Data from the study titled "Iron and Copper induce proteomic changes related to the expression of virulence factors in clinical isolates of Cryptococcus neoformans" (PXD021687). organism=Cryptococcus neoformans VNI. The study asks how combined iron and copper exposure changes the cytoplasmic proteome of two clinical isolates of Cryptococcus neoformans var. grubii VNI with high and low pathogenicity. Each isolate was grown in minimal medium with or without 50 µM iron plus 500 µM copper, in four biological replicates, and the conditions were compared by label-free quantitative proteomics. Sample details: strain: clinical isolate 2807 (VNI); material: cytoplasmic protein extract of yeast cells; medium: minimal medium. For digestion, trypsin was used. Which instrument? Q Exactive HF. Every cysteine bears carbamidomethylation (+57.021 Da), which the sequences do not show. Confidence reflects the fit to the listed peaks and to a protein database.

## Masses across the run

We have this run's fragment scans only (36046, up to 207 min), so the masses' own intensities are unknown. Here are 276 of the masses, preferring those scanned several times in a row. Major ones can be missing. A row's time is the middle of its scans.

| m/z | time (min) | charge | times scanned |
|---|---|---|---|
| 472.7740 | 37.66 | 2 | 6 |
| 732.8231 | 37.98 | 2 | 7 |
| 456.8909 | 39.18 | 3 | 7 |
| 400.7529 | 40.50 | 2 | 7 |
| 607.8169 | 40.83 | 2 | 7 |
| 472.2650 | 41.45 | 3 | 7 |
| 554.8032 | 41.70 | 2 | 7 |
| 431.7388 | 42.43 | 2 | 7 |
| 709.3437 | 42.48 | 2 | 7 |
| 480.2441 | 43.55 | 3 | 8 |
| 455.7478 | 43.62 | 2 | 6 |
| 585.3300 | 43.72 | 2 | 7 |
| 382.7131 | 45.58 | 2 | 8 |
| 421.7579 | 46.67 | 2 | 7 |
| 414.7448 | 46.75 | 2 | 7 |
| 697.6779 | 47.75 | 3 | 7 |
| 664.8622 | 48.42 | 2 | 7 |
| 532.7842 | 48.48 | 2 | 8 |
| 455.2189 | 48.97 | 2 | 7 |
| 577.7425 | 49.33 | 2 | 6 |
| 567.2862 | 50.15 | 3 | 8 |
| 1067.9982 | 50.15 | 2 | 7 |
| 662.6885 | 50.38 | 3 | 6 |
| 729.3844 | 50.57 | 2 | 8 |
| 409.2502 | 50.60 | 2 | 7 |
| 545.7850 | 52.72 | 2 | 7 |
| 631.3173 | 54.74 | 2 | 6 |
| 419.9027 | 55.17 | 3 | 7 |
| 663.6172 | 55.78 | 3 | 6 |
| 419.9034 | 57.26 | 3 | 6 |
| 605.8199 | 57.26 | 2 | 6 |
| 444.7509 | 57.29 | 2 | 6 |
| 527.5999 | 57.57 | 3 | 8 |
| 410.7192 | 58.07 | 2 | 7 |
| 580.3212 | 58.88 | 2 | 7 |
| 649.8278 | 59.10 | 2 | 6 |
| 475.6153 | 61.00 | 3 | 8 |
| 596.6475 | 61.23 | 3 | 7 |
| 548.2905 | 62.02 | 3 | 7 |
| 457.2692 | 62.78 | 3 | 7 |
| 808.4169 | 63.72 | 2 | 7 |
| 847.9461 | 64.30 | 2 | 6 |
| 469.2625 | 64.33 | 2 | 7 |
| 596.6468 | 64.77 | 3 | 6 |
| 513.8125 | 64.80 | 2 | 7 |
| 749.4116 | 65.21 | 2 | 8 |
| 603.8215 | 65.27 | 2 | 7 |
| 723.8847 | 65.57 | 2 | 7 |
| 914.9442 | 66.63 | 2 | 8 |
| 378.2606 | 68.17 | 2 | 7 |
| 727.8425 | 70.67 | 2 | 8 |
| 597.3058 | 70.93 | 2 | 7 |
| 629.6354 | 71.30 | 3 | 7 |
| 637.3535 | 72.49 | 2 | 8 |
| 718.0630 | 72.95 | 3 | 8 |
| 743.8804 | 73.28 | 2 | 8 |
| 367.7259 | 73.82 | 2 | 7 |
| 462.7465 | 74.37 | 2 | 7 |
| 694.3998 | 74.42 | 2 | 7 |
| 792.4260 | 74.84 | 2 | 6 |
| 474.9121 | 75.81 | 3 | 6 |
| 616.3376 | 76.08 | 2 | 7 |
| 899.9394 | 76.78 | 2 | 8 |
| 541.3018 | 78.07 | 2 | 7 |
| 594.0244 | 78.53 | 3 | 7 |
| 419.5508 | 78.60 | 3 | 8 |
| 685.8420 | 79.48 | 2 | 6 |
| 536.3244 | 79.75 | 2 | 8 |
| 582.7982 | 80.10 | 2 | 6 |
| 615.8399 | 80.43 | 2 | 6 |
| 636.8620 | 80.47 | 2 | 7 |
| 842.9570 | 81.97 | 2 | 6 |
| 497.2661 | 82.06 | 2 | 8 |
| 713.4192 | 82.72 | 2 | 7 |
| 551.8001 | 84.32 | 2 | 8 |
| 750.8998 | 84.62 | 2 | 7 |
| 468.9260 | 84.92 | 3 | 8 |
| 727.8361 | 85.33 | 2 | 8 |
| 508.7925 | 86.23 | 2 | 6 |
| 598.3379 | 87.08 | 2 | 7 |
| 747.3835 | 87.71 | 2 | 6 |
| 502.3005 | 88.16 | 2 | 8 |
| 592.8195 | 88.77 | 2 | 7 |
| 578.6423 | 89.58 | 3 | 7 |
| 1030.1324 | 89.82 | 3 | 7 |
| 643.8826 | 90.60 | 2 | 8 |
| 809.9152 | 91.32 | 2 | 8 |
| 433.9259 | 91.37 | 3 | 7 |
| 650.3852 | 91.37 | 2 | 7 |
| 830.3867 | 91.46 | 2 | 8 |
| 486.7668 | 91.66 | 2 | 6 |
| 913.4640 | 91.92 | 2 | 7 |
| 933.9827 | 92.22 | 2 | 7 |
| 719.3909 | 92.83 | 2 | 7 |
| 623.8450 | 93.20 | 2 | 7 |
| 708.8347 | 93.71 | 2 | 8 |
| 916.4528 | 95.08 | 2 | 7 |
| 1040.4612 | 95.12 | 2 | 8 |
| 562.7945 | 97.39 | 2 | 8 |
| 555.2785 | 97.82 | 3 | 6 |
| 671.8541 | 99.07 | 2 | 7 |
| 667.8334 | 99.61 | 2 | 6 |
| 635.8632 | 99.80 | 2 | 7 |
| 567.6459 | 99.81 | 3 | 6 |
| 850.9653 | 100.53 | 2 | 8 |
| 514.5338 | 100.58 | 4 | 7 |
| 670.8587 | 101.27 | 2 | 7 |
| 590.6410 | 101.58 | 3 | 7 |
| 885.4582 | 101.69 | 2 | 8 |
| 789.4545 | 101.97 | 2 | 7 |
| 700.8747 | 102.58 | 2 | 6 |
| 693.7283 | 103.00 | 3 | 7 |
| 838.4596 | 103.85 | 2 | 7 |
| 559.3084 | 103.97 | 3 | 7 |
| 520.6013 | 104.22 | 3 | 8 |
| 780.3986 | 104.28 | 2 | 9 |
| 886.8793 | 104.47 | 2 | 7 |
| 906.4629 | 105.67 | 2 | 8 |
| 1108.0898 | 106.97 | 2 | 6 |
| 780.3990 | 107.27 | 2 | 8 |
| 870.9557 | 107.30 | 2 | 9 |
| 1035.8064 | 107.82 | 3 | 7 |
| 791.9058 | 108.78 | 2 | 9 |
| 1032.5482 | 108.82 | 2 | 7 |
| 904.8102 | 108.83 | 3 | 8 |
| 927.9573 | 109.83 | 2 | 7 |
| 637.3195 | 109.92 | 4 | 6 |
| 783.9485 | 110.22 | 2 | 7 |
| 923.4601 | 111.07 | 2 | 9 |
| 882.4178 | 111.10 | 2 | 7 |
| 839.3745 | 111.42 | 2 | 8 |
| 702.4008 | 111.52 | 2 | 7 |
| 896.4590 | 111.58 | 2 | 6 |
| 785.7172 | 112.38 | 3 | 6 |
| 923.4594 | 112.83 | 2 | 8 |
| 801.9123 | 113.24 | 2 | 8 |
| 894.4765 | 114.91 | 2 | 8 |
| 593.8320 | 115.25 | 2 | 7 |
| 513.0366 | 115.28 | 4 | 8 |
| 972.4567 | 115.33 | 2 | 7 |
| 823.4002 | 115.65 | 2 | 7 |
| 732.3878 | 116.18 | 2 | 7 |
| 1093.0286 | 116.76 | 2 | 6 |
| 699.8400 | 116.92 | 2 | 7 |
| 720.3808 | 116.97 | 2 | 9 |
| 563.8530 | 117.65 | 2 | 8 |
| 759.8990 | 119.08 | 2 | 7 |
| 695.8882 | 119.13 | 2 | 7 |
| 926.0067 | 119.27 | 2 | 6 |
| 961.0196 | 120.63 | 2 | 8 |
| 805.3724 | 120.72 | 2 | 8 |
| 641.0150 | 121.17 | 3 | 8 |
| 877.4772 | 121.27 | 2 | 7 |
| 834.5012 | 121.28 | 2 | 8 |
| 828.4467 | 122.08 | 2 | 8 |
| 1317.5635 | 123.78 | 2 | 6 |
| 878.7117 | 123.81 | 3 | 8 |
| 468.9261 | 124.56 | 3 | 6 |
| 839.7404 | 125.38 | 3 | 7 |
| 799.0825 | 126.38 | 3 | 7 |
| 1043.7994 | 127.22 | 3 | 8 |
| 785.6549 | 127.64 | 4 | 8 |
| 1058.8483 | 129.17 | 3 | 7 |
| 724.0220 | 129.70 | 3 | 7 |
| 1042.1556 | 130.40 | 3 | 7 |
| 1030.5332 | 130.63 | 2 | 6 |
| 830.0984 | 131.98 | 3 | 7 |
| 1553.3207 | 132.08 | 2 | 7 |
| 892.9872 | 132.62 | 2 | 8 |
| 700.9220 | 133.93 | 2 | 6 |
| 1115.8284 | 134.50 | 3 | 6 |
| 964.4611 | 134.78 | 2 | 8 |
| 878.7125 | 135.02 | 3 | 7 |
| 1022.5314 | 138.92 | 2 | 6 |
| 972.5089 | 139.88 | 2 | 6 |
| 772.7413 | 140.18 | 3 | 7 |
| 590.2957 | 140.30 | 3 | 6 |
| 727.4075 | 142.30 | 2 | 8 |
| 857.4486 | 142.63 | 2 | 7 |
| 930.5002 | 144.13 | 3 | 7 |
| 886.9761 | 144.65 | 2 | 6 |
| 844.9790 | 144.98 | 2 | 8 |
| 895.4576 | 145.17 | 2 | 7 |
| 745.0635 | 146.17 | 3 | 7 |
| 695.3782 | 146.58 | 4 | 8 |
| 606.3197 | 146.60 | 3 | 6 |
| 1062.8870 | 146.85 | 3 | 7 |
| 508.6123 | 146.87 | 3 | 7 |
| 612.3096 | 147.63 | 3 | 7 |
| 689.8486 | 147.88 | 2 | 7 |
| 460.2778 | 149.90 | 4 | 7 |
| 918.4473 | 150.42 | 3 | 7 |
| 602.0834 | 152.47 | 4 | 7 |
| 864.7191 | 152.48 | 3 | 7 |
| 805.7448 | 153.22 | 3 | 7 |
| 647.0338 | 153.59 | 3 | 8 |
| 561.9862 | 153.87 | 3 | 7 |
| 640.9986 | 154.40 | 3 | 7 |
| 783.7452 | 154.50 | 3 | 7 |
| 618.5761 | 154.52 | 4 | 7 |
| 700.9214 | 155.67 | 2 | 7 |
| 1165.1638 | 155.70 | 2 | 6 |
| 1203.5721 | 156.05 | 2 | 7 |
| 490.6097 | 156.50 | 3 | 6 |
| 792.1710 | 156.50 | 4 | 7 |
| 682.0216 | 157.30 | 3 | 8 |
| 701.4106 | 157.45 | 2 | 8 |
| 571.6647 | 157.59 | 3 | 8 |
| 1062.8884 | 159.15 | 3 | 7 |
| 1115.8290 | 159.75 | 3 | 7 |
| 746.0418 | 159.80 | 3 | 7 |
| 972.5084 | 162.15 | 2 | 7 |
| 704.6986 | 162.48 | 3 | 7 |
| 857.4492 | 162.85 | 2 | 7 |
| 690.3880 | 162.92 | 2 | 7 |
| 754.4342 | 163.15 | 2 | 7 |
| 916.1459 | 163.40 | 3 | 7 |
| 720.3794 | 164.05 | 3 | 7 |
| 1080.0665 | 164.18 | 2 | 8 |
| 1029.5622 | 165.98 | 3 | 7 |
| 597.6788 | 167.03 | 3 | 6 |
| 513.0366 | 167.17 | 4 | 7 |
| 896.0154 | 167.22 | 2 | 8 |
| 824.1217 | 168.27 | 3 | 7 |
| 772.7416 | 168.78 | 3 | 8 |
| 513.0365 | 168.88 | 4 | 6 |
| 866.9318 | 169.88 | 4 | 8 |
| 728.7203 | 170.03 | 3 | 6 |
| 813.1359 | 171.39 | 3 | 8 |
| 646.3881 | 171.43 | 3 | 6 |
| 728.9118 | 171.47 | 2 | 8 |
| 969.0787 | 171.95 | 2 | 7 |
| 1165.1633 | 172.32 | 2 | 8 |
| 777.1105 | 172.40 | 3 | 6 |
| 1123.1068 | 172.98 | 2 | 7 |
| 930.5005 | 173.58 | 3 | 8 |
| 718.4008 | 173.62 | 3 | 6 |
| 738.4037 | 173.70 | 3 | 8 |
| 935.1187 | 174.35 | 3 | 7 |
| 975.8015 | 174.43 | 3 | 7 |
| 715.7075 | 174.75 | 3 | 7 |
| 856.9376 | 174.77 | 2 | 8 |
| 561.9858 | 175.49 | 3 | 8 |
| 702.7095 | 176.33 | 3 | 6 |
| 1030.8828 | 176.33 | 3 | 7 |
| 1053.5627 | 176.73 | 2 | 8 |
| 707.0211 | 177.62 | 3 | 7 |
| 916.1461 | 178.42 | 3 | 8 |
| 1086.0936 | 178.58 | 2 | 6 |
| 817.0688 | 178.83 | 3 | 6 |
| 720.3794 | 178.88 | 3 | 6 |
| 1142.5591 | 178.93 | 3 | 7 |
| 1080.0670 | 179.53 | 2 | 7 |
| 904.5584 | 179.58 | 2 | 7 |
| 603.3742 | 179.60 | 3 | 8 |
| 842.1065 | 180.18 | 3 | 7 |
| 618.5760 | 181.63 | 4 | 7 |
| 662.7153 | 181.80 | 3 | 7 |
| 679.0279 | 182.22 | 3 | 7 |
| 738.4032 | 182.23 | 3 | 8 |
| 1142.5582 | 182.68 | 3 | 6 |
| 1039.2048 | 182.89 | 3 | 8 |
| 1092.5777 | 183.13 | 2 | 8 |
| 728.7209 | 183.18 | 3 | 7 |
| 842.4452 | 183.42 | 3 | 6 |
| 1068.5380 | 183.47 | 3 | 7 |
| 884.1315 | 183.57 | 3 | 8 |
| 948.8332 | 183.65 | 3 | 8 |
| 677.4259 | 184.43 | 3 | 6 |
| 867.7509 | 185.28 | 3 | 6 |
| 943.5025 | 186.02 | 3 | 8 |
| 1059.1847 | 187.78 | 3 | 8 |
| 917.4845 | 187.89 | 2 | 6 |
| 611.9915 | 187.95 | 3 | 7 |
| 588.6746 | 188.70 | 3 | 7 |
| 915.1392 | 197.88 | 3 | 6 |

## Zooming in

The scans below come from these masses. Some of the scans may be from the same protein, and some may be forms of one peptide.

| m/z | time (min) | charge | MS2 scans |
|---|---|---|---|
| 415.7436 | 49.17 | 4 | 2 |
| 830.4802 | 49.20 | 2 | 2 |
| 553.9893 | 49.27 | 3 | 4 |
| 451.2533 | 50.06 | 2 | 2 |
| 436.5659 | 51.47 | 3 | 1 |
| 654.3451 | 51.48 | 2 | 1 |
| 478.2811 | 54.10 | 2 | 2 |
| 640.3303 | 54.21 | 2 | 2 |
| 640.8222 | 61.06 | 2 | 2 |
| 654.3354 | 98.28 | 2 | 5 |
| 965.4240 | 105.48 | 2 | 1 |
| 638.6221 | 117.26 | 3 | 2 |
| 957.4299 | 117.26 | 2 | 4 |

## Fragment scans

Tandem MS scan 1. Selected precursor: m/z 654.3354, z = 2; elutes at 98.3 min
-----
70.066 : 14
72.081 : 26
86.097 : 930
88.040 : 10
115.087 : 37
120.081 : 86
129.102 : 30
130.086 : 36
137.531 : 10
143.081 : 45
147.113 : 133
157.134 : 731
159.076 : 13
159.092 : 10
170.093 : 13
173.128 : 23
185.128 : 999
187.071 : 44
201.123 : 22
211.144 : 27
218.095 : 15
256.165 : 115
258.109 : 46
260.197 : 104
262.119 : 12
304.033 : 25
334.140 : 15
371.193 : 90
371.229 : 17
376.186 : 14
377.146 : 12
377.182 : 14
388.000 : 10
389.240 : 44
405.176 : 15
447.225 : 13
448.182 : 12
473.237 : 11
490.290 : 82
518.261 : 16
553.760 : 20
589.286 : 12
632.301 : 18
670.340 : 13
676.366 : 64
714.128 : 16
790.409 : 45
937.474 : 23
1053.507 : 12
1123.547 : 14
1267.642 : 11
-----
Top hit: LAADFNWTELK (high)
From: Glutathione reductase (CNAG_02399, J9VS68)
Ion assignments:
86.097: immonium L/I
88.040: immonium D
115.087: int(AA-CO)
120.081: immonium F
129.102: y1-H2O+
130.086: y1-NH3+
143.081: int(AA)
147.113: y1+
157.134: a2+
159.076: int(AD-CO)
159.092: immonium W
185.128: b2+
187.071: int(AD)
256.165: b3+
258.109: int(AAD)
260.197: y2+
262.119: int(FN)
334.140: int(ADF)
371.193: b4+
371.229: y3-H2O+
377.146: int(DFN)
389.240: y3+
405.176: int(AADF)
448.182: int(ADFN)
490.290: y4+
518.261: b5+
553.760: y9-NH3++
632.301: b6+
676.366: y5+
790.409: y6+
937.474: y7+
1123.547: y9+

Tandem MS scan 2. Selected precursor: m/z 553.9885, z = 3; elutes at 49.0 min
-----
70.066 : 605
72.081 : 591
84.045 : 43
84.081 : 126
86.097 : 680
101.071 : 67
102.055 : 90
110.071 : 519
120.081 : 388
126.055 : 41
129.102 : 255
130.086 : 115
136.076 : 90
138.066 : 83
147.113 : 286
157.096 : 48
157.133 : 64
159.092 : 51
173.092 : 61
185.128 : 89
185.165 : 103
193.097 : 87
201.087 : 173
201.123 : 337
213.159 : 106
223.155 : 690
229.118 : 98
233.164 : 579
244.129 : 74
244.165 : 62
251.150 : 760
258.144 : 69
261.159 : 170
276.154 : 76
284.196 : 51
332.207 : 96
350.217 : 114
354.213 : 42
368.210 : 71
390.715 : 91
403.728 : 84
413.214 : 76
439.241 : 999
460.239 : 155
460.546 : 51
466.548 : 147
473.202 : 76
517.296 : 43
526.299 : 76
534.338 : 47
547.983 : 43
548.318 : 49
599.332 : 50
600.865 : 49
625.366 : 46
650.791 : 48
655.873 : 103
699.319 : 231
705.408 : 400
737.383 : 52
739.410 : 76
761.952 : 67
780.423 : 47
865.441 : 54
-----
Top hit: HIVIAVGGRPTVPSEK (high)
From: Glutathione reductase (CNAG_02399, J9VS68)
Ion assignments:
70.066: immonium P
72.081: immonium V
84.045: immonium E-H2O
84.081: immonium K-NH3
86.097: immonium L/I
102.055: immonium E
110.071: immonium H
129.102: y1-H2O+
130.086: y1-NH3+
147.113: y1+
157.096: int(VG)
157.133: int(IA-CO)
173.092: y3-H2O++
185.128: int(IA)
185.165: int(IV-CO)
201.123: int(TV)
213.159: int(IV)
223.155: a2+
251.150: b2+
258.144: y2-H2O+
276.154: y2+
284.196: int(VIA)
332.207: b3-H2O+
350.217: b3+
460.239: y4+
534.338: b5+
547.983: precursor-H2O+++
548.318: precursor-NH3+++
599.332: y12++
600.865: b12++
655.873: y13++
705.408: y14++
761.952: y15++
Probable co-eluting peptide: KAHGEIVALNVIHEK, 3+, precursor 553.32. Ions: y3+ 413.214, y4+ 526.299, y5+ 625.366, y6+ 739.410

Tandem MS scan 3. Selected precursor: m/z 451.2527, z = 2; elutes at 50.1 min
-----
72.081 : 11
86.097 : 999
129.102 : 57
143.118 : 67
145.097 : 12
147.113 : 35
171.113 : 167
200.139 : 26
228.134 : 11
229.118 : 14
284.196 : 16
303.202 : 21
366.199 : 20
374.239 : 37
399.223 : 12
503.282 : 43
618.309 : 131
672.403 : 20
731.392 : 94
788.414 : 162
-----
Top hit: LGLDEAGVK (high)
From: Glutathione reductase (CNAG_02399, J9VS68)
Ion assignments:
72.081: immonium V
86.097: immonium L/I
129.102: y1-H2O+
143.118: a2+
147.113: y1+
171.113: b2+
228.134: int(AGV)
229.118: int(LD)
284.196: b3+
303.202: y3+
366.199: y7++
374.239: y4+
399.223: b4+
503.282: y5+
618.309: y6+
731.392: y7+
788.414: y8+

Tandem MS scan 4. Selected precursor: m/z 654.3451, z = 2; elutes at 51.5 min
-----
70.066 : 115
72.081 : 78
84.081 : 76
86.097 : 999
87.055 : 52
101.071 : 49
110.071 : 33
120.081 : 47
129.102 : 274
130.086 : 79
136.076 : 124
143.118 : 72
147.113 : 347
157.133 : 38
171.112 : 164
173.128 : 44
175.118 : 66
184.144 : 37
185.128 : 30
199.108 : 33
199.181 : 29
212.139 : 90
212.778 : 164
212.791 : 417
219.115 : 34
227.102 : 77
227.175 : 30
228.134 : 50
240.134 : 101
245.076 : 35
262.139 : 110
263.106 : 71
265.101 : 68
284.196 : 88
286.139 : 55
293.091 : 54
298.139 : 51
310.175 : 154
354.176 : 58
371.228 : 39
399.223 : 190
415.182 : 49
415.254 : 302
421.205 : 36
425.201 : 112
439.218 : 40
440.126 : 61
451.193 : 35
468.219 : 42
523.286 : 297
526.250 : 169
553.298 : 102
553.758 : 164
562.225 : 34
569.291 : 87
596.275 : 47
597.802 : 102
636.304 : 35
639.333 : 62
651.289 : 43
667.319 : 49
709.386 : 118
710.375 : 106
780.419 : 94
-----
Compared with scan 3, the neutral mass is about 406.18 Da heavier. Recurring here: scan 3's b2+, b3+, b4+ and y1+. Shifted by that mass, divided by the ion's charge: that scan's y3+ to 709.386 (y6+ here), y4+ to 780.419 (y7+ here), y7++ to 569.291 (y10++ here).
Top hit: LGLDEAGVKYDK (high)
From: Glutathione reductase (CNAG_02399, J9VS68)
Ion assignments:
72.081: immonium V
84.081: immonium K-NH3
86.097: immonium L/I
129.102: y1-H2O+
130.086: y1-NH3+
136.076: immonium Y
143.118: a2+
147.113: y1+
171.112: b2+
228.134: int(AGV)
245.076: int(DE)
262.139: y2+
284.196: b3+
286.139: int(GLD)
371.228: a4+
399.223: b4+
415.182: int(GLDE)
425.201: y3+
553.298: y4+
569.291: y10++
597.802: y11++
709.386: y6+
780.419: y7+

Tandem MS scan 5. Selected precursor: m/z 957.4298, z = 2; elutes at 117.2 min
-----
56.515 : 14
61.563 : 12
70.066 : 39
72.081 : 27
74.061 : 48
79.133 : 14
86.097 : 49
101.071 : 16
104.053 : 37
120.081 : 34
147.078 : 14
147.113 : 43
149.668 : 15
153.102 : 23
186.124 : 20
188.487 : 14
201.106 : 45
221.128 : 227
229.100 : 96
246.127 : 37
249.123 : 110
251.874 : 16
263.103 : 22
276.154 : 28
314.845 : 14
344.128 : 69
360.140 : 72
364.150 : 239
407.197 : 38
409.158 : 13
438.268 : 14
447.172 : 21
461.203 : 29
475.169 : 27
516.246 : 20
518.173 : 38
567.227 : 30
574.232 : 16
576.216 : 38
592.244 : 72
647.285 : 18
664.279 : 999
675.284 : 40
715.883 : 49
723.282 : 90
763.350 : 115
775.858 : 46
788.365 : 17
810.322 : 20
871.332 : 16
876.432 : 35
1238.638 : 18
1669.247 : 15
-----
Top hit: TFDPMMSEVLVPCMEK (high)
From: Glutathione reductase (CNAG_02399, J9VS68)
Ion assignments:
70.066: immonium P
72.081: immonium V
74.061: a1+
86.097: immonium L/I
104.053: immonium M
120.081: immonium F
147.113: y1+
201.106: int(PM-CO)
221.128: a2+
229.100: int(PM)
249.123: b2+
263.103: int(FD)
276.154: y2+
344.128: int(DPM)
360.140: int(PMM)
364.150: b3+
407.197: y3+
447.172: int(PMMS)
461.203: b4+
475.169: int(DPMM)
518.173: int(PCME)
567.227: y4+
574.232: b5-H2O+
576.216: int(PMMSE)
592.244: b5+
664.279: y5+
675.284: int(PMMSEV)
723.282: b6+
763.350: y6+
775.858: y13++
810.322: b7+
876.432: y7+

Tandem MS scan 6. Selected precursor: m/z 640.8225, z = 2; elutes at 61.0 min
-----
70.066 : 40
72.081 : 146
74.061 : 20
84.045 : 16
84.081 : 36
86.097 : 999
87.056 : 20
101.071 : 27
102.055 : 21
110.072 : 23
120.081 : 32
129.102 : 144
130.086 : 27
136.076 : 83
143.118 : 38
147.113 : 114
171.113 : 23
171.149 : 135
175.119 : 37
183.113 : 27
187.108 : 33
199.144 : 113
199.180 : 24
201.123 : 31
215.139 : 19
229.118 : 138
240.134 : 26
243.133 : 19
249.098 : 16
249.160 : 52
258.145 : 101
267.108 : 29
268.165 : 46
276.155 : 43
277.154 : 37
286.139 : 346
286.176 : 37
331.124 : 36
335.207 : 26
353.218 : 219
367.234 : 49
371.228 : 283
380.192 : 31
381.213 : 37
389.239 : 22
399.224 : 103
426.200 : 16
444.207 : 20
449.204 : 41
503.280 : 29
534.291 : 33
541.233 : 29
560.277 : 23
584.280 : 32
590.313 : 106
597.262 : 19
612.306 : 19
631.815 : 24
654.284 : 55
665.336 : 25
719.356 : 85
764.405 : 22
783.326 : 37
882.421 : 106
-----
Top hit: LN(+0.98)GIYESNLEK (high)
From: Glutathione reductase (CNAG_02399, J9VS68)
Ion assignments:
84.045: immonium E-H2O
84.081: immonium K-NH3
86.097: immonium L/I
87.056: immonium N
102.055: immonium E
129.102: y1-H2O+
130.086: y1-NH3+
136.076: immonium Y
143.118: int(GI-CO)
147.113: y1+
171.113: int(GI)
201.123: a2+
215.139: int(LE-CO)
229.118: b2+
243.133: int(LE)
249.160: int(IY-CO)
258.145: a3+
276.155: y2+
277.154: int(IY)
286.139: b3+
331.124: int(ESN)
371.228: y3-H2O+
381.213: b4-H2O+
389.239: y3+
399.224: b4+
444.207: int(ESNL)
449.204: int(N(+0.98)GIY)
503.280: y4+
584.280: y10++
590.313: y5+
631.815: precursor-H2O++
719.356: y6+
882.421: y7+

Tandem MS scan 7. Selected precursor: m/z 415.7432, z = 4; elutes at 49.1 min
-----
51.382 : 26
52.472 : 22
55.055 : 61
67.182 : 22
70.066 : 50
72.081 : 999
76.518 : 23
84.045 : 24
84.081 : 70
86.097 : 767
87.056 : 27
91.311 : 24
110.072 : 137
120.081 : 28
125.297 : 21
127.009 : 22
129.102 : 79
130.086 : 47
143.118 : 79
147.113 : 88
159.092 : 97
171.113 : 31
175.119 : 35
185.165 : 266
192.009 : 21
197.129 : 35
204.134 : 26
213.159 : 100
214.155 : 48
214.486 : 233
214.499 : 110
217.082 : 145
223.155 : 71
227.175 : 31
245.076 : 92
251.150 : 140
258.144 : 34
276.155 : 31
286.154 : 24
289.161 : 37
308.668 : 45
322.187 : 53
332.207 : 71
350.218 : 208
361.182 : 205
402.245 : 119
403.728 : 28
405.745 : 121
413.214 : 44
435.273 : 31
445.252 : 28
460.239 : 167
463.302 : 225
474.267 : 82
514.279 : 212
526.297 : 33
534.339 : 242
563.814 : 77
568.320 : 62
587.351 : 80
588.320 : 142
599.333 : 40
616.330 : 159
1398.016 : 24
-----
The same neutral mass as scan 2, at another charge and at about the same time. Shared peaks include scan 2's b2+, b3+, b5+, y1+, y2+, y4+ and y12++.
Top hit: HIVIAVGGRPTVPSEK (high)
From: Glutathione reductase (CNAG_02399, J9VS68)
Ion assignments:
70.066: immonium P
72.081: immonium V
84.045: immonium E-H2O
84.081: immonium K-NH3
86.097: immonium L/I
110.072: immonium H
129.102: y1-H2O+
130.086: y1-NH3+
143.118: int(AV-CO)
147.113: y1+
171.113: int(AV)
185.165: int(IV-CO)
197.129: int(VP)
213.159: int(IV)
217.082: int(SE)
223.155: a2+
251.150: b2+
258.144: y2-H2O+
276.155: y2+
332.207: b3-H2O+
350.218: b3+
460.239: y4+
463.302: b4+
514.279: y10++
534.339: b5+
563.814: y11++
599.333: y12++

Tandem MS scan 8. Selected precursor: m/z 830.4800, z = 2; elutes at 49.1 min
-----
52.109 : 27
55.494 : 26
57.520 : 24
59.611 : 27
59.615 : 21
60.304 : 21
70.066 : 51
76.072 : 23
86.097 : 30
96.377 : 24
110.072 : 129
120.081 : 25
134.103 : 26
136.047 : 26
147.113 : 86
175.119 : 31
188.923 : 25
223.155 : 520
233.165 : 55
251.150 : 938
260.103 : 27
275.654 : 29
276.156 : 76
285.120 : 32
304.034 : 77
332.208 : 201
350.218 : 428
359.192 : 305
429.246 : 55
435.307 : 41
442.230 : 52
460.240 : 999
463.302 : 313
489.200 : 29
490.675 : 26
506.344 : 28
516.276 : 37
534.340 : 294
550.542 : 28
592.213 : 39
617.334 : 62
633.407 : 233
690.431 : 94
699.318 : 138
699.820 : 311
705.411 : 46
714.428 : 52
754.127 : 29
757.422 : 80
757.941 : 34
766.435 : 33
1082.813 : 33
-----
Same neutral mass as scan 7, in a different charge state and at about the same time. The peaks in common include that scan's b2+, b3+, b4+, b5+, y1+, y2+ and y4+.
Top hit: HIVIAVGGRPTVPSEK (high)
From: Glutathione reductase (CNAG_02399, J9VS68)
Ion assignments:
70.066: immonium P
86.097: immonium L/I
110.072: immonium H
147.113: y1+
223.155: a2+
251.150: b2+
276.156: y2+
332.208: b3-H2O+
350.218: b3+
435.307: a4+
442.230: y4-H2O+
460.240: y4+
463.302: b4+
506.344: a5+
534.340: b5+
633.407: b6+
690.431: b7+
705.411: y14++

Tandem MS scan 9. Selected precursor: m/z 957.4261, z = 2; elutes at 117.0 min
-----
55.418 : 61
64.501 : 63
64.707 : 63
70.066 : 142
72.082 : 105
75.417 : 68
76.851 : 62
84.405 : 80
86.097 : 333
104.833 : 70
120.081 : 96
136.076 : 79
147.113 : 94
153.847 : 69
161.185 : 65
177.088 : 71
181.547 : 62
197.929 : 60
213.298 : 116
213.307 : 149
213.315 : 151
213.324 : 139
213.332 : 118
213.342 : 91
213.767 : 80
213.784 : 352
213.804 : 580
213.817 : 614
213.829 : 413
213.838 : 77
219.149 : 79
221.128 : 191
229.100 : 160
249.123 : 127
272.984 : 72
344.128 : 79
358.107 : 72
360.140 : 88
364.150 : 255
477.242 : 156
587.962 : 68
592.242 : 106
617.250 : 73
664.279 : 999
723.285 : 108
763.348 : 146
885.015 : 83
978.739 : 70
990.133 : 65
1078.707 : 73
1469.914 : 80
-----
Same precursor as scan 5 and at about the same time. Shared peaks include that scan's b2+, b3+, b5+, b6+, y1+, y5+ and y6+.
Top hit: TFDPMMSEVLVPCMEK (fairly high)
From: Glutathione reductase (CNAG_02399, J9VS68)
Ion assignments:
70.066: immonium P
72.082: immonium V
86.097: immonium L/I
120.081: immonium F
147.113: y1+
221.128: a2+
249.123: b2+
344.128: int(DPM)
360.140: int(PMM)
364.150: b3+
592.242: b5+
664.279: y5+
723.285: b6+
763.348: y6+

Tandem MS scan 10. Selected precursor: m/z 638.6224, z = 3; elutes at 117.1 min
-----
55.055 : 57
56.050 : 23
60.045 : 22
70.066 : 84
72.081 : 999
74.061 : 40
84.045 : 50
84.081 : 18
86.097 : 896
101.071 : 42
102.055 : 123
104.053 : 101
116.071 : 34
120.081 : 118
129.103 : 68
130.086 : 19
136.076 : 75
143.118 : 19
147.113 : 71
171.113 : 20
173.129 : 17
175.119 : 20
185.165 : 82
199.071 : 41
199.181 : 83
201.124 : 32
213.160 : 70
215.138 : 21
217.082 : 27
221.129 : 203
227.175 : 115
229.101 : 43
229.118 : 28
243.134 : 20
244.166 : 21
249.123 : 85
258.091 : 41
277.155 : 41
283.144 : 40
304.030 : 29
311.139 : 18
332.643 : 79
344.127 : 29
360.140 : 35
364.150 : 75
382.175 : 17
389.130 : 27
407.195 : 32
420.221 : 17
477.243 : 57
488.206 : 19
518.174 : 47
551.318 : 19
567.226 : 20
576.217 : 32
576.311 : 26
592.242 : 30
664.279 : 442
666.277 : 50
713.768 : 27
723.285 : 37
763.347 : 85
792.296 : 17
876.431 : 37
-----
Same neutral mass as scan 5, at another charge and at about the same time. Shared peaks include that scan's b5+, b6+, y1+, y3+, y4+, y5+, y6+ and y7+.
Top hit: TFDPMMSEVLVPCMEK (high)
From: Glutathione reductase (CNAG_02399, J9VS68)
Ion assignments:
60.045: immonium S
70.066: immonium P
72.081: immonium V
74.061: y1++
84.045: immonium E-H2O
84.081: immonium K-NH3
86.097: immonium L/I
102.055: immonium E
104.053: immonium M
120.081: immonium F
129.103: y1-H2O+
130.086: y1-NH3+
147.113: y1+
185.165: int(VL-CO)
199.071: int(SE-H2O)
201.124: int(EV-CO)
213.160: int(VL)
217.082: int(SE)
221.129: a2+
229.101: int(PM)
229.118: int(EV)
249.123: b2+
258.091: int(PC)
332.643: y5++
344.127: int(DPM)
360.140: int(PMM)
364.150: b3+
382.175: y6++
389.130: int(PCM)
407.195: y3+
518.174: int(PCME)
567.226: y4+
576.217: int(PMMSE)
592.242: b5+
664.279: y5+
723.285: b6+
763.347: y6+
876.431: y7+

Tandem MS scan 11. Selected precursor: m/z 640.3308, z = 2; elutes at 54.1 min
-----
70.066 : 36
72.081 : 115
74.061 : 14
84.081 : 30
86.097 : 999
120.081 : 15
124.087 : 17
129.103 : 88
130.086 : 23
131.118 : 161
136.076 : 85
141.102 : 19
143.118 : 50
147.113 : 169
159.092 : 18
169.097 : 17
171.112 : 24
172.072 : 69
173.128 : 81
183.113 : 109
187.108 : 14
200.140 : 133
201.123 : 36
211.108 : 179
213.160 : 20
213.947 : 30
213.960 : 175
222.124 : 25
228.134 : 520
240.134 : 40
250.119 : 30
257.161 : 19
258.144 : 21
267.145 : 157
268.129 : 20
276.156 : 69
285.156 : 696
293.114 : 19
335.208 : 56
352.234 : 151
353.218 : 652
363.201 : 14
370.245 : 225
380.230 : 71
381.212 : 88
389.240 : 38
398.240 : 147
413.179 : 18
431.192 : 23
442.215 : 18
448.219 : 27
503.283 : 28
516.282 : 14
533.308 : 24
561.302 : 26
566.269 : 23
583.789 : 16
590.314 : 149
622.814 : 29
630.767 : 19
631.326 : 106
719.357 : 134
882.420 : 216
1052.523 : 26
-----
Compared with scan 6, the neutral mass is about 0.98 Da lighter. The peaks in common include that scan's y1+, y2+, y3+, y4+, y5+, y6+ and y7+. Moved by the same mass, divided by the ion's charge: that scan's b2+ to 228.134, b3+ to 285.156, b4+ to 398.240, y10++ to 583.789.
Top hit: LNGIYESNLEK (high)
From: Glutathione reductase (CNAG_02399, J9VS68)
Ion assignments:
84.081: immonium K-NH3
86.097: immonium L/I
129.103: y1-H2O+
130.086: y1-NH3+
136.076: immonium Y
143.118: int(GI-CO)
147.113: y1+
171.112: int(GI)
172.072: int(NG)
200.140: a2+
211.108: b2-NH3+
228.134: b2+
257.161: a3+
258.144: y2-H2O+
267.145: b3-H2O+
268.129: b3-NH3+
276.156: y2+
285.156: b3+
293.114: int(YE)
370.245: a4+
380.230: b4-H2O+
381.212: b4-NH3+
389.240: y3+
398.240: b4+
448.219: int(NGIY)
503.283: y4+
533.308: a5+
561.302: b5+
583.789: y10++
590.314: y5+
631.326: precursor-H2O++
719.357: y6+
882.420: y7+
1052.523: y9+

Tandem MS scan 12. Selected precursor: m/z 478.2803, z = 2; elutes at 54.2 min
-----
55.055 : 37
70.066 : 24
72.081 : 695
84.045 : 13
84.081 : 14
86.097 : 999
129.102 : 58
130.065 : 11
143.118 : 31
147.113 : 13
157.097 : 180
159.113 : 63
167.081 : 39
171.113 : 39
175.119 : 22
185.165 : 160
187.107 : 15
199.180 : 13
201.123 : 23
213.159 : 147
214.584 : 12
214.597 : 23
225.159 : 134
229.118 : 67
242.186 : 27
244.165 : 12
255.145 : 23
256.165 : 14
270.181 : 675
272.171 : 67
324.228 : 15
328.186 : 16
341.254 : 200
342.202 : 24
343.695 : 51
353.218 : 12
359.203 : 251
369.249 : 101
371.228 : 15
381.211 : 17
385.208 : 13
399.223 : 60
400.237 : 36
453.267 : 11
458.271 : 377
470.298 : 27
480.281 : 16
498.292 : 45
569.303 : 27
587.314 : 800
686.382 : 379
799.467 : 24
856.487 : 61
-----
Top hit: VGLVEVSPR (high)
From: Glutathione reductase (CNAG_02399, J9VS68)
Ion assignments:
70.066: immonium P
72.081: immonium V
84.045: immonium E-H2O
86.097: immonium L/I
129.102: a2+
143.118: int(GL-CO)
157.097: b2+
159.113: int(VS-CO)
171.113: int(GL)
175.119: y1+
185.165: int(LV-CO)
187.107: int(VS)
201.123: int(VE-CO)
213.159: int(LV)
229.118: int(VE)
242.186: a3+
255.145: y2-NH3+
270.181: b3+
272.171: y2+
328.186: int(VEV)
341.254: a4+
342.202: int(LVE)
343.695: y6++
359.203: y3+
369.249: b4+
399.223: int(GLVE)
400.237: y7++
458.271: y4+
470.298: a5+
480.281: b5-H2O+
498.292: b5+
569.303: y5-H2O+
587.314: y5+
686.382: y6+
799.467: y7+
856.487: y8+

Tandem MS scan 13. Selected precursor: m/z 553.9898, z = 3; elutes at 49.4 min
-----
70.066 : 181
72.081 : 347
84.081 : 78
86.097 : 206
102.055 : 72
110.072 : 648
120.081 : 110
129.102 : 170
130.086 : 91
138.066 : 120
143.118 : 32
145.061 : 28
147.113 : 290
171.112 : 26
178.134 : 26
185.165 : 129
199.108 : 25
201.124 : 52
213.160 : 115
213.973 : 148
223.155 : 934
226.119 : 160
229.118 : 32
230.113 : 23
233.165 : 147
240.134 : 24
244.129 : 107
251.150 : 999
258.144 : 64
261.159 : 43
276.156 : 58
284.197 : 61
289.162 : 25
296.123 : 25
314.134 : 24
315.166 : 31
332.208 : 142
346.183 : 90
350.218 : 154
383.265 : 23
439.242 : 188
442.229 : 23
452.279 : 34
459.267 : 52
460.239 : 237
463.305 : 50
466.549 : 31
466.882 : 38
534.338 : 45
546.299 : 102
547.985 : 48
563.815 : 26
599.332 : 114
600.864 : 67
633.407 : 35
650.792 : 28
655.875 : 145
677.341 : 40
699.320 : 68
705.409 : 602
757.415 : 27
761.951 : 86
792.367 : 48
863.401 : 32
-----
The same neutral mass as scan 8, in a different charge state and at about the same time. Shared peaks include that scan's b3+, b4+, b5+, b6+, y1+, y2+, y4+ and y14++.
Top hit: HIVIAVGGRPTVPSEK (high)
From: Glutathione reductase (CNAG_02399, J9VS68)
Ion assignments:
70.066: immonium P
72.081: immonium V
84.081: immonium K-NH3
86.097: immonium L/I
102.055: immonium E
110.072: immonium H
129.102: y1-H2O+
130.086: y1-NH3+
143.118: int(AV-CO)
147.113: y1+
171.112: int(AV)
185.165: int(IV-CO)
199.108: int(PT)
201.124: int(TV)
213.160: int(IV)
223.155: a2+
251.150: b2+
258.144: y2-H2O+
276.156: y2+
284.197: int(VIA)
296.123: int(PSE-H2O)
314.134: int(PSE)
332.208: b3-H2O+
350.218: b3+
383.265: int(VIAV)
442.229: y4-H2O+
452.279: b9++
460.239: y4+
463.305: b4+
534.338: b5+
547.985: precursor-H2O+++
563.815: y11++
599.332: y12++
600.864: b12++
633.407: b6+
655.875: y13++
705.409: y14++
757.415: y7+
761.951: y15++

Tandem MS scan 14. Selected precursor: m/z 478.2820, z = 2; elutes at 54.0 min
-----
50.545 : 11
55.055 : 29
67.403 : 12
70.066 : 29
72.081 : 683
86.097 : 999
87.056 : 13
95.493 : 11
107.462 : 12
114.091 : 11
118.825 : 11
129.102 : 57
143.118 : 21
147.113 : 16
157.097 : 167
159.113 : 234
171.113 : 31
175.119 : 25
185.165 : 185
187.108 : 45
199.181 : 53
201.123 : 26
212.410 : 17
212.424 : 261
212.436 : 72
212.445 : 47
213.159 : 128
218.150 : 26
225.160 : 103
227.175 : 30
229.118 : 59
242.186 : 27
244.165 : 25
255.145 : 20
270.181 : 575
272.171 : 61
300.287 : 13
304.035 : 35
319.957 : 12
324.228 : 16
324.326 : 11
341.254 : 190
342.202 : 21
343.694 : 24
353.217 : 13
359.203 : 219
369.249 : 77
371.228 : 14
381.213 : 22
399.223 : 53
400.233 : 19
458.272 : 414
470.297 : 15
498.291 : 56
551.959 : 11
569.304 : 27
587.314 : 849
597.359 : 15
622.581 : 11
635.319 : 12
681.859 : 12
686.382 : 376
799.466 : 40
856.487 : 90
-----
The same precursor as scan 12 and at about the same time. The peaks in common include that scan's y3+, y4+, y5+, y6+, y6++, y7+, y7++ and y8+.
Top hit: VGLVEVSPR (high)
From: Glutathione reductase (CNAG_02399, J9VS68)
Ion assignments:
70.066: immonium P
72.081: immonium V
86.097: immonium L/I
129.102: a2+
143.118: int(GL-CO)
157.097: b2+
159.113: int(VS-CO)
171.113: int(GL)
175.119: y1+
185.165: int(LV-CO)
187.108: int(VS)
201.123: int(VE-CO)
213.159: int(LV)
229.118: int(VE)
242.186: a3+
255.145: y2-NH3+
270.181: b3+
272.171: y2+
341.254: a4+
342.202: int(LVE)
343.694: y6++
359.203: y3+
369.249: b4+
399.223: int(GLVE)
400.233: y7++
458.272: y4+
470.297: a5+
498.291: b5+
569.304: y5-H2O+
587.314: y5+
597.359: b6+
686.382: y6+
799.466: y7+
856.487: y8+

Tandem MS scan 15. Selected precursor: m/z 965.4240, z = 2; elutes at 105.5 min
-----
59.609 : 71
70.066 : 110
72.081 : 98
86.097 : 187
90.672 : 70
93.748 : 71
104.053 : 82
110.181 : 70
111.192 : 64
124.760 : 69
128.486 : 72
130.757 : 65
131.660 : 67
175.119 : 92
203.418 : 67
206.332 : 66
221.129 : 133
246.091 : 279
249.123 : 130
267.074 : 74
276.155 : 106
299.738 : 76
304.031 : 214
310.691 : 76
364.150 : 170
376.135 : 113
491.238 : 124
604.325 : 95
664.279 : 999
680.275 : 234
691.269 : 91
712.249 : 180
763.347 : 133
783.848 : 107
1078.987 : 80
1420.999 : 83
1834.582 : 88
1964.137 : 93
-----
Top hit: TFDPM(+15.99)MSEVLVPCMEK (low); else TFDPMM(+15.99)SEVLVPCMEK (low)
From: Glutathione reductase (CNAG_02399, J9VS68)
Ion assignments under the best match:
70.066: immonium P
72.081: immonium V
86.097: immonium L/I
104.053: immonium M
221.129: a2+
249.123: b2+
276.155: y2+
364.150: b3+
376.135: int(PM(+15.99)M)
664.279: y5+
763.347: y6+
783.848: y13++

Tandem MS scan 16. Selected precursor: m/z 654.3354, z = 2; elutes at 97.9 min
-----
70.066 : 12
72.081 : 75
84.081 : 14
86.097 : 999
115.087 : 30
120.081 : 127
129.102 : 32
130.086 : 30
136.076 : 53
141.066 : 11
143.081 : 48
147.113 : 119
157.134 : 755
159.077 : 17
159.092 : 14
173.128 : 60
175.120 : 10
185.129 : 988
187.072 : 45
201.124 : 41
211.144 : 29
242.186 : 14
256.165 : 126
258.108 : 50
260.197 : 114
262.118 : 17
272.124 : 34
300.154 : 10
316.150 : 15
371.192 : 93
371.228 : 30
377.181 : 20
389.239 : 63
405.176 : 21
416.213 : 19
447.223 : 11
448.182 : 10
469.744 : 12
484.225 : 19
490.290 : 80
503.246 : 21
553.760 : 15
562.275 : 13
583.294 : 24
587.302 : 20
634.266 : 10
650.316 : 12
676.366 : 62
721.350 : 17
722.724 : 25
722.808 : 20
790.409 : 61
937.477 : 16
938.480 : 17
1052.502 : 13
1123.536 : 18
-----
Same precursor as scan 1 and at about the same time. Recurring here: scan 1's y1+, y2+, y3+, y4+, y5+, y6+, y7+ and y9+.
Top hit: LAADFNWTELK (high)
From: Glutathione reductase (CNAG_02399, J9VS68)
Ion assignments:
84.081: immonium K-NH3
86.097: immonium L/I
115.087: int(AA-CO)
120.081: immonium F
129.102: y1-H2O+
130.086: y1-NH3+
143.081: int(AA)
147.113: y1+
157.134: a2+
159.077: int(AD-CO)
159.092: immonium W
185.129: b2+
187.072: int(AD)
242.186: y2-H2O+
256.165: b3+
258.108: int(AAD)
260.197: y2+
262.118: int(FN)
371.192: b4+
371.228: y3-H2O+
389.239: y3+
405.176: int(AADF)
448.182: int(ADFN)
490.290: y4+
553.760: y9-NH3++
562.275: y9++
676.366: y5+
790.409: y6+
937.477: y7+
938.480: y7+ M+1
1052.502: y8+
1123.536: y9+
Probable co-eluting peptide: GDVLSLAFSPDGK, 2+, precursor 653.34. Ions: b3+ 272.124, y4+ 416.213, y5+ 503.246, y6+ 650.316, y7+ 721.350

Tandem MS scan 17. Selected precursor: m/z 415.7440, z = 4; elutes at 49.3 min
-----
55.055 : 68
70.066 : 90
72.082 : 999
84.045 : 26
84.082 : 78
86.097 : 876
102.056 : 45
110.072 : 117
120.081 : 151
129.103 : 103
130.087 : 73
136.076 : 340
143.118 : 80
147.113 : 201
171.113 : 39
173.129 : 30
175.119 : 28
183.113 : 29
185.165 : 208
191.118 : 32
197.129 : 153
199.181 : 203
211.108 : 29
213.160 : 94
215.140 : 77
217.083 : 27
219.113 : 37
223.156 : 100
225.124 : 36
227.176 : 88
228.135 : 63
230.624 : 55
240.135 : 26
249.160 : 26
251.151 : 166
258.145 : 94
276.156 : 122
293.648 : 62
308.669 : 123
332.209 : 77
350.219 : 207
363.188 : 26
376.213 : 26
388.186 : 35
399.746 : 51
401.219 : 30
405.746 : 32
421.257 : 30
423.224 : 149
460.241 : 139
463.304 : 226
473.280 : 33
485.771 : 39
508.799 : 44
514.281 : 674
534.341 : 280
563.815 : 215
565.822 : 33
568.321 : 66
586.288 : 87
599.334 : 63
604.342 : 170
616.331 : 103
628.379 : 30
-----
Same neutral mass as scan 13, at another charge and at about the same time. The peaks in common include that scan's b3+, b4+, b5+, y1+, y2+, y4+, y11++ and y12++.
Top hit: HIVIAVGGRPTVPSEK (high)
From: Glutathione reductase (CNAG_02399, J9VS68)
Ion assignments:
70.066: immonium P
72.082: immonium V
84.045: immonium E-H2O
84.082: immonium K-NH3
86.097: immonium L/I
102.056: immonium E
110.072: immonium H
129.103: y1-H2O+
130.087: y1-NH3+
143.118: int(AV-CO)
147.113: y1+
171.113: int(AV)
185.165: int(IV-CO)
197.129: int(VP)
213.160: int(IV)
217.083: int(SE)
223.156: a2+
228.135: int(AVG)
230.624: y4++
251.151: b2+
258.145: y2-H2O+
276.156: y2+
332.209: b3-H2O+
350.219: b3+
363.188: y3+
376.213: y11+++
460.241: y4+
463.304: b4+
485.771: y9++
514.281: y10++
534.341: b5+
563.815: y11++
599.334: y12++

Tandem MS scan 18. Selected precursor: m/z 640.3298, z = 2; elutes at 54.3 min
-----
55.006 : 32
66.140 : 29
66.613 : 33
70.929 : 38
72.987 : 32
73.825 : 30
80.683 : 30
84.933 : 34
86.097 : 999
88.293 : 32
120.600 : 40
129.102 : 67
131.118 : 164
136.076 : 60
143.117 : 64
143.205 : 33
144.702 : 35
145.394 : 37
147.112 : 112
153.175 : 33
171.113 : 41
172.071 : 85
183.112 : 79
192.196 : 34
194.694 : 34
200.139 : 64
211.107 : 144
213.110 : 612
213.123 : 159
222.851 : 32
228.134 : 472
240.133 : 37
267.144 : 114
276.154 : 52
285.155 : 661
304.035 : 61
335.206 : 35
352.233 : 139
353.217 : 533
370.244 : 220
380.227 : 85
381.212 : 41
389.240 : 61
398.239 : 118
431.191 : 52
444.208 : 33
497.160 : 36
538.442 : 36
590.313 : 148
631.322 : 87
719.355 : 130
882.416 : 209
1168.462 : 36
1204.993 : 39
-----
The same precursor as scan 11 and at about the same time. Recurring here: that scan's b3+, b4+, y1+, y2+, y3+, y5+, y6+ and y7+.
Top hit: LNGIYESNLEK (high)
From: Glutathione reductase (CNAG_02399, J9VS68)
Ion assignments:
86.097: immonium L/I
129.102: y1-H2O+
136.076: immonium Y
143.117: int(GI-CO)
147.112: y1+
171.113: int(GI)
172.071: int(NG)
200.139: a2+
211.107: b2-NH3+
228.134: b2+
267.144: b3-H2O+
276.154: y2+
285.155: b3+
370.244: a4+
380.227: b4-H2O+
381.212: b4-NH3+
389.240: y3+
398.239: b4+
444.208: int(ESNL)
590.313: y5+
631.322: precursor-H2O++
719.355: y6+
882.416: y7+

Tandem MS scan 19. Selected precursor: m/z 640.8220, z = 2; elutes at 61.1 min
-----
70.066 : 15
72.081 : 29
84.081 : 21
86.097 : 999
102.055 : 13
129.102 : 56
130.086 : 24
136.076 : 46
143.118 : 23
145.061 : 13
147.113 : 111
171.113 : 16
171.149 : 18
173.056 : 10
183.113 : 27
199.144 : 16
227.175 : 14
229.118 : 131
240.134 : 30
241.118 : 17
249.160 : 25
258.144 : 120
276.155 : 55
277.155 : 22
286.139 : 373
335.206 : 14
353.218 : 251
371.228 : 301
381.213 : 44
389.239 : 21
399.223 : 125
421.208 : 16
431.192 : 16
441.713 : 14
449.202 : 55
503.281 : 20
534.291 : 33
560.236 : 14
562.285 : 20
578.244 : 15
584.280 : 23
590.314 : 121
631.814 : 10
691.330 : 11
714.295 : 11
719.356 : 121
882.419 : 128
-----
Same precursor as scan 6 and at about the same time. Shared peaks include scan 6's y1+, y2+, y3+, y4+, y5+, y6+, y7+ and y10++.
Top hit: LN(+0.98)GIYESNLEK (high)
From: Glutathione reductase (CNAG_02399, J9VS68)
Ion assignments:
84.081: immonium K-NH3
86.097: immonium L/I
102.055: immonium E
129.102: y1-H2O+
130.086: y1-NH3+
136.076: immonium Y
143.118: int(GI-CO)
145.061: int(N(+0.98)G-CO)
147.113: y1+
171.113: int(GI)
173.056: int(N(+0.98)G)
229.118: b2+
249.160: int(IY-CO)
258.144: a3+
276.155: y2+
277.155: int(IY)
286.139: b3+
371.228: y3-H2O+
381.213: b4-H2O+
389.239: y3+
399.223: b4+
441.713: y7++
449.202: int(N(+0.98)GIY)
503.281: y4+
534.291: a5+
562.285: b5+
584.280: y10++
590.314: y5+
631.814: precursor-H2O++
691.330: b6+
719.356: y6+
882.419: y7+

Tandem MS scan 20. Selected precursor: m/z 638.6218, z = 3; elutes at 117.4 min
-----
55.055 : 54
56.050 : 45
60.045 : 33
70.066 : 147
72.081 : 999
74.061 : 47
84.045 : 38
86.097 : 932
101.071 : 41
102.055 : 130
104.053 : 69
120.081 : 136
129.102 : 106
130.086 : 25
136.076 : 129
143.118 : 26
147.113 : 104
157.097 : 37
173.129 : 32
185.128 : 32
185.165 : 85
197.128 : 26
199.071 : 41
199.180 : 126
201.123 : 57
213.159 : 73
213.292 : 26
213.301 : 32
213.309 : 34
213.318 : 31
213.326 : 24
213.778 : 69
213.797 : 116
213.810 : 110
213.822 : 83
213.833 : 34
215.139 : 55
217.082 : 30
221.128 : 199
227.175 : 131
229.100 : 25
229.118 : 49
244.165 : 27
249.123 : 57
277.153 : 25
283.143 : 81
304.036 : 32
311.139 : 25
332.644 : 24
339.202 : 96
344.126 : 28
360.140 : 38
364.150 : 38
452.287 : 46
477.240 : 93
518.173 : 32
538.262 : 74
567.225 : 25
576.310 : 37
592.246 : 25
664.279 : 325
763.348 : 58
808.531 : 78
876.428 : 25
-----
The same neutral mass as scan 5, in a different charge state and at about the same time. Shared peaks include scan 5's b2+, b3+, b5+, y1+, y4+, y5+, y6+ and y7+.
Top hit: TFDPMMSEVLVPCMEK (high)
From: Glutathione reductase (CNAG_02399, J9VS68)
Ion assignments:
60.045: immonium S
70.066: immonium P
72.081: immonium V
74.061: y1++
84.045: immonium E-H2O
86.097: immonium L/I
102.055: immonium E
104.053: immonium M
120.081: immonium F
129.102: y1-H2O+
130.086: y1-NH3+
147.113: y1+
185.165: int(VL-CO)
197.128: int(VP)
199.071: int(SE-H2O)
201.123: int(EV-CO)
213.159: int(VL)
217.082: int(SE)
221.128: a2+
229.100: int(PM)
229.118: int(EV)
249.123: b2+
332.644: y5++
344.126: int(DPM)
360.140: int(PMM)
364.150: b3+
518.173: int(PCME)
567.225: y4+
592.246: b5+
664.279: y5+
763.348: y6+
876.428: y7+

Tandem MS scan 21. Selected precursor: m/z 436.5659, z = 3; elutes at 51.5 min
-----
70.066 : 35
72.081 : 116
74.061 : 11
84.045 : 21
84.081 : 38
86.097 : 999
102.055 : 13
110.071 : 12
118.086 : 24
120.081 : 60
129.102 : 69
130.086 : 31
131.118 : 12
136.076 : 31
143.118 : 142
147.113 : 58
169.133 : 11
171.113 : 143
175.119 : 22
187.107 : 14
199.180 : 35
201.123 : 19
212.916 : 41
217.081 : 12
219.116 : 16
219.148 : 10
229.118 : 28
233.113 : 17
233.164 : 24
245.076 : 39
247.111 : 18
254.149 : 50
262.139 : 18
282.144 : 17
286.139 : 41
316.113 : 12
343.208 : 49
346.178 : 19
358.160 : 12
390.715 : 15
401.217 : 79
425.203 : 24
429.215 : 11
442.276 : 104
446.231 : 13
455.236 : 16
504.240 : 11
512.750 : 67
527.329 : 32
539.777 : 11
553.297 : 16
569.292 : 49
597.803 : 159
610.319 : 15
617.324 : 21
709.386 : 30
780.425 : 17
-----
The same neutral mass as scan 4, at another charge and at about the same time. Recurring here: that scan's y1+, y2+, y3+, y4+, y6+, y7+, y10++ and y11++.
Top hit: LGLDEAGVKYDK (high)
From: Glutathione reductase (CNAG_02399, J9VS68)
Ion assignments:
72.081: immonium V
74.061: y1++
84.045: immonium E-H2O
84.081: immonium K-NH3
86.097: immonium L/I
102.055: immonium E
129.102: y1-H2O+
130.086: y1-NH3+
136.076: immonium Y
143.118: a2+
147.113: y1+
171.113: b2+
201.123: int(LD-CO)
217.081: int(DE-CO)
229.118: int(LD)
245.076: int(DE)
262.139: y2+
286.139: int(GLD)
316.113: int(DEA)
358.160: int(LDE)
390.715: y7++
425.203: y3+
446.231: y8-H2O++
455.236: y8++
504.240: y9-NH3++
512.750: y9++
553.297: y4+
569.292: y10++
597.803: y11++
709.386: y6+
780.425: y7+

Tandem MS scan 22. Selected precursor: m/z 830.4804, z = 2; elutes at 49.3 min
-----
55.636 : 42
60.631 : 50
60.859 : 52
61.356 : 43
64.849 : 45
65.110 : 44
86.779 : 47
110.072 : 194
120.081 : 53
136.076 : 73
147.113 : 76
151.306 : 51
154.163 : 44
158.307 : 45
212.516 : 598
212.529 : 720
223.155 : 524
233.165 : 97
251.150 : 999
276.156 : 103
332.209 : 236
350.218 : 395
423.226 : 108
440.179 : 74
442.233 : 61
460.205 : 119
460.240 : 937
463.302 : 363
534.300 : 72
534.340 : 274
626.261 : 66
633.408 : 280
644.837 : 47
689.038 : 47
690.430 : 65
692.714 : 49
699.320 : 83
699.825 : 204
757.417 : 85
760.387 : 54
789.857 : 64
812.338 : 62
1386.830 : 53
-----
The same neutral mass as scan 17, in a different charge state and at about the same time. The peaks in common include scan 17's b2+, b3+, b4+, b5+, y1+, y2+ and y4+.
Top hit: HIVIAVGGRPTVPSEK (high)
From: Glutathione reductase (CNAG_02399, J9VS68)
Ion assignments:
110.072: immonium H
147.113: y1+
223.155: a2+
251.150: b2+
276.156: y2+
332.209: b3-H2O+
350.218: b3+
442.233: y4-H2O+
460.240: y4+
463.302: b4+
534.340: b5+
633.408: b6+
690.430: b7+

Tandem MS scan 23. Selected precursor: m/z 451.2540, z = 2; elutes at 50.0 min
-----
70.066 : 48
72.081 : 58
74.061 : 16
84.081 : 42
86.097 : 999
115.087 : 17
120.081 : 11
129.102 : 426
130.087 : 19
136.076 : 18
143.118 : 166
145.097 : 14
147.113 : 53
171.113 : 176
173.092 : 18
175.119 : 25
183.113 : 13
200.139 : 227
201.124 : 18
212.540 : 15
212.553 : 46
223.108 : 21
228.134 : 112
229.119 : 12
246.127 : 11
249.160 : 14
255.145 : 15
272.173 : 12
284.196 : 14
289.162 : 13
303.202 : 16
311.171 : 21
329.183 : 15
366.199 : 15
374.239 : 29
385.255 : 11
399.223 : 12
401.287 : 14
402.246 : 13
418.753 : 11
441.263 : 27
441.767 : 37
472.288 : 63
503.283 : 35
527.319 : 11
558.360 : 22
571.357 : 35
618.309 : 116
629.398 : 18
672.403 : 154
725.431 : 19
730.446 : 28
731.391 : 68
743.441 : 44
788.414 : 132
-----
Same precursor as scan 3 and at about the same time. Recurring here: scan 3's y1+, y3+, y4+, y5+, y6+, y7+, y7++ and y8+.
Top hit: LGLDEAGVK (high)
From: Glutathione reductase (CNAG_02399, J9VS68)
Ion assignments:
72.081: immonium V
84.081: immonium K-NH3
86.097: immonium L/I
129.102: y1-H2O+
130.087: y1-NH3+
143.118: a2+
147.113: y1+
171.113: b2+
201.124: int(LD-CO)
228.134: int(AGV)
229.119: int(LD)
284.196: b3+
303.202: y3+
366.199: y7++
374.239: y4+
399.223: b4+
503.283: y5+
618.309: y6+
731.391: y7+
788.414: y8+

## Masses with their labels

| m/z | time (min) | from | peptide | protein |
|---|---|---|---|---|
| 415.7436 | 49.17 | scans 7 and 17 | HIVIAVGGRPTVPSEK | Glutathione reductase (J9VS68) |
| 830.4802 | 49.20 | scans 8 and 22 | HIVIAVGGRPTVPSEK | Glutathione reductase (J9VS68) |
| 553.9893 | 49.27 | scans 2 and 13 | HIVIAVGGRPTVPSEK | Glutathione reductase (J9VS68) |
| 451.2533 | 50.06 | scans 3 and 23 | LGLDEAGVK | Glutathione reductase (J9VS68) |
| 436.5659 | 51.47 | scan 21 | LGLDEAGVKYDK | Glutathione reductase (J9VS68) |
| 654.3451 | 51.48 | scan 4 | LGLDEAGVKYDK | Glutathione reductase (J9VS68) |
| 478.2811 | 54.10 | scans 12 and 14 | VGLVEVSPR | Glutathione reductase (J9VS68) |
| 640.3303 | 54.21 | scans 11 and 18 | LNGIYESNLEK | Glutathione reductase (J9VS68) |
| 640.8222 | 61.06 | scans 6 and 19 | LN(+0.98)GIYESNLEK | Glutathione reductase (J9VS68) |
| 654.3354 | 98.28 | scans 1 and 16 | LAADFNWTELK | Glutathione reductase (J9VS68) |
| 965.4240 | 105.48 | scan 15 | TFDPM(+15.99)MSEVLVPCMEK (site uncertain) | Glutathione reductase (J9VS68) |
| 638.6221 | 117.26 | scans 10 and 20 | TFDPMMSEVLVPCMEK | Glutathione reductase (J9VS68) |
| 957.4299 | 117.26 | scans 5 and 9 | TFDPMMSEVLVPCMEK | Glutathione reductase (J9VS68) |

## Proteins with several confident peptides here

- Scans 1, 2, 3, 4, 5, 6, 7, 8, 9, 10, 11, 12, 13, 14, 15, 16, 17, 18, 19, 20, 21, 22 and 23: 7 peptides of Glutathione reductase (CNAG_02399, J9VS68). These scans cover residues 40-48, 91-101, 111-121, 155-170, 229-244 and 295-306 of its 479 residues.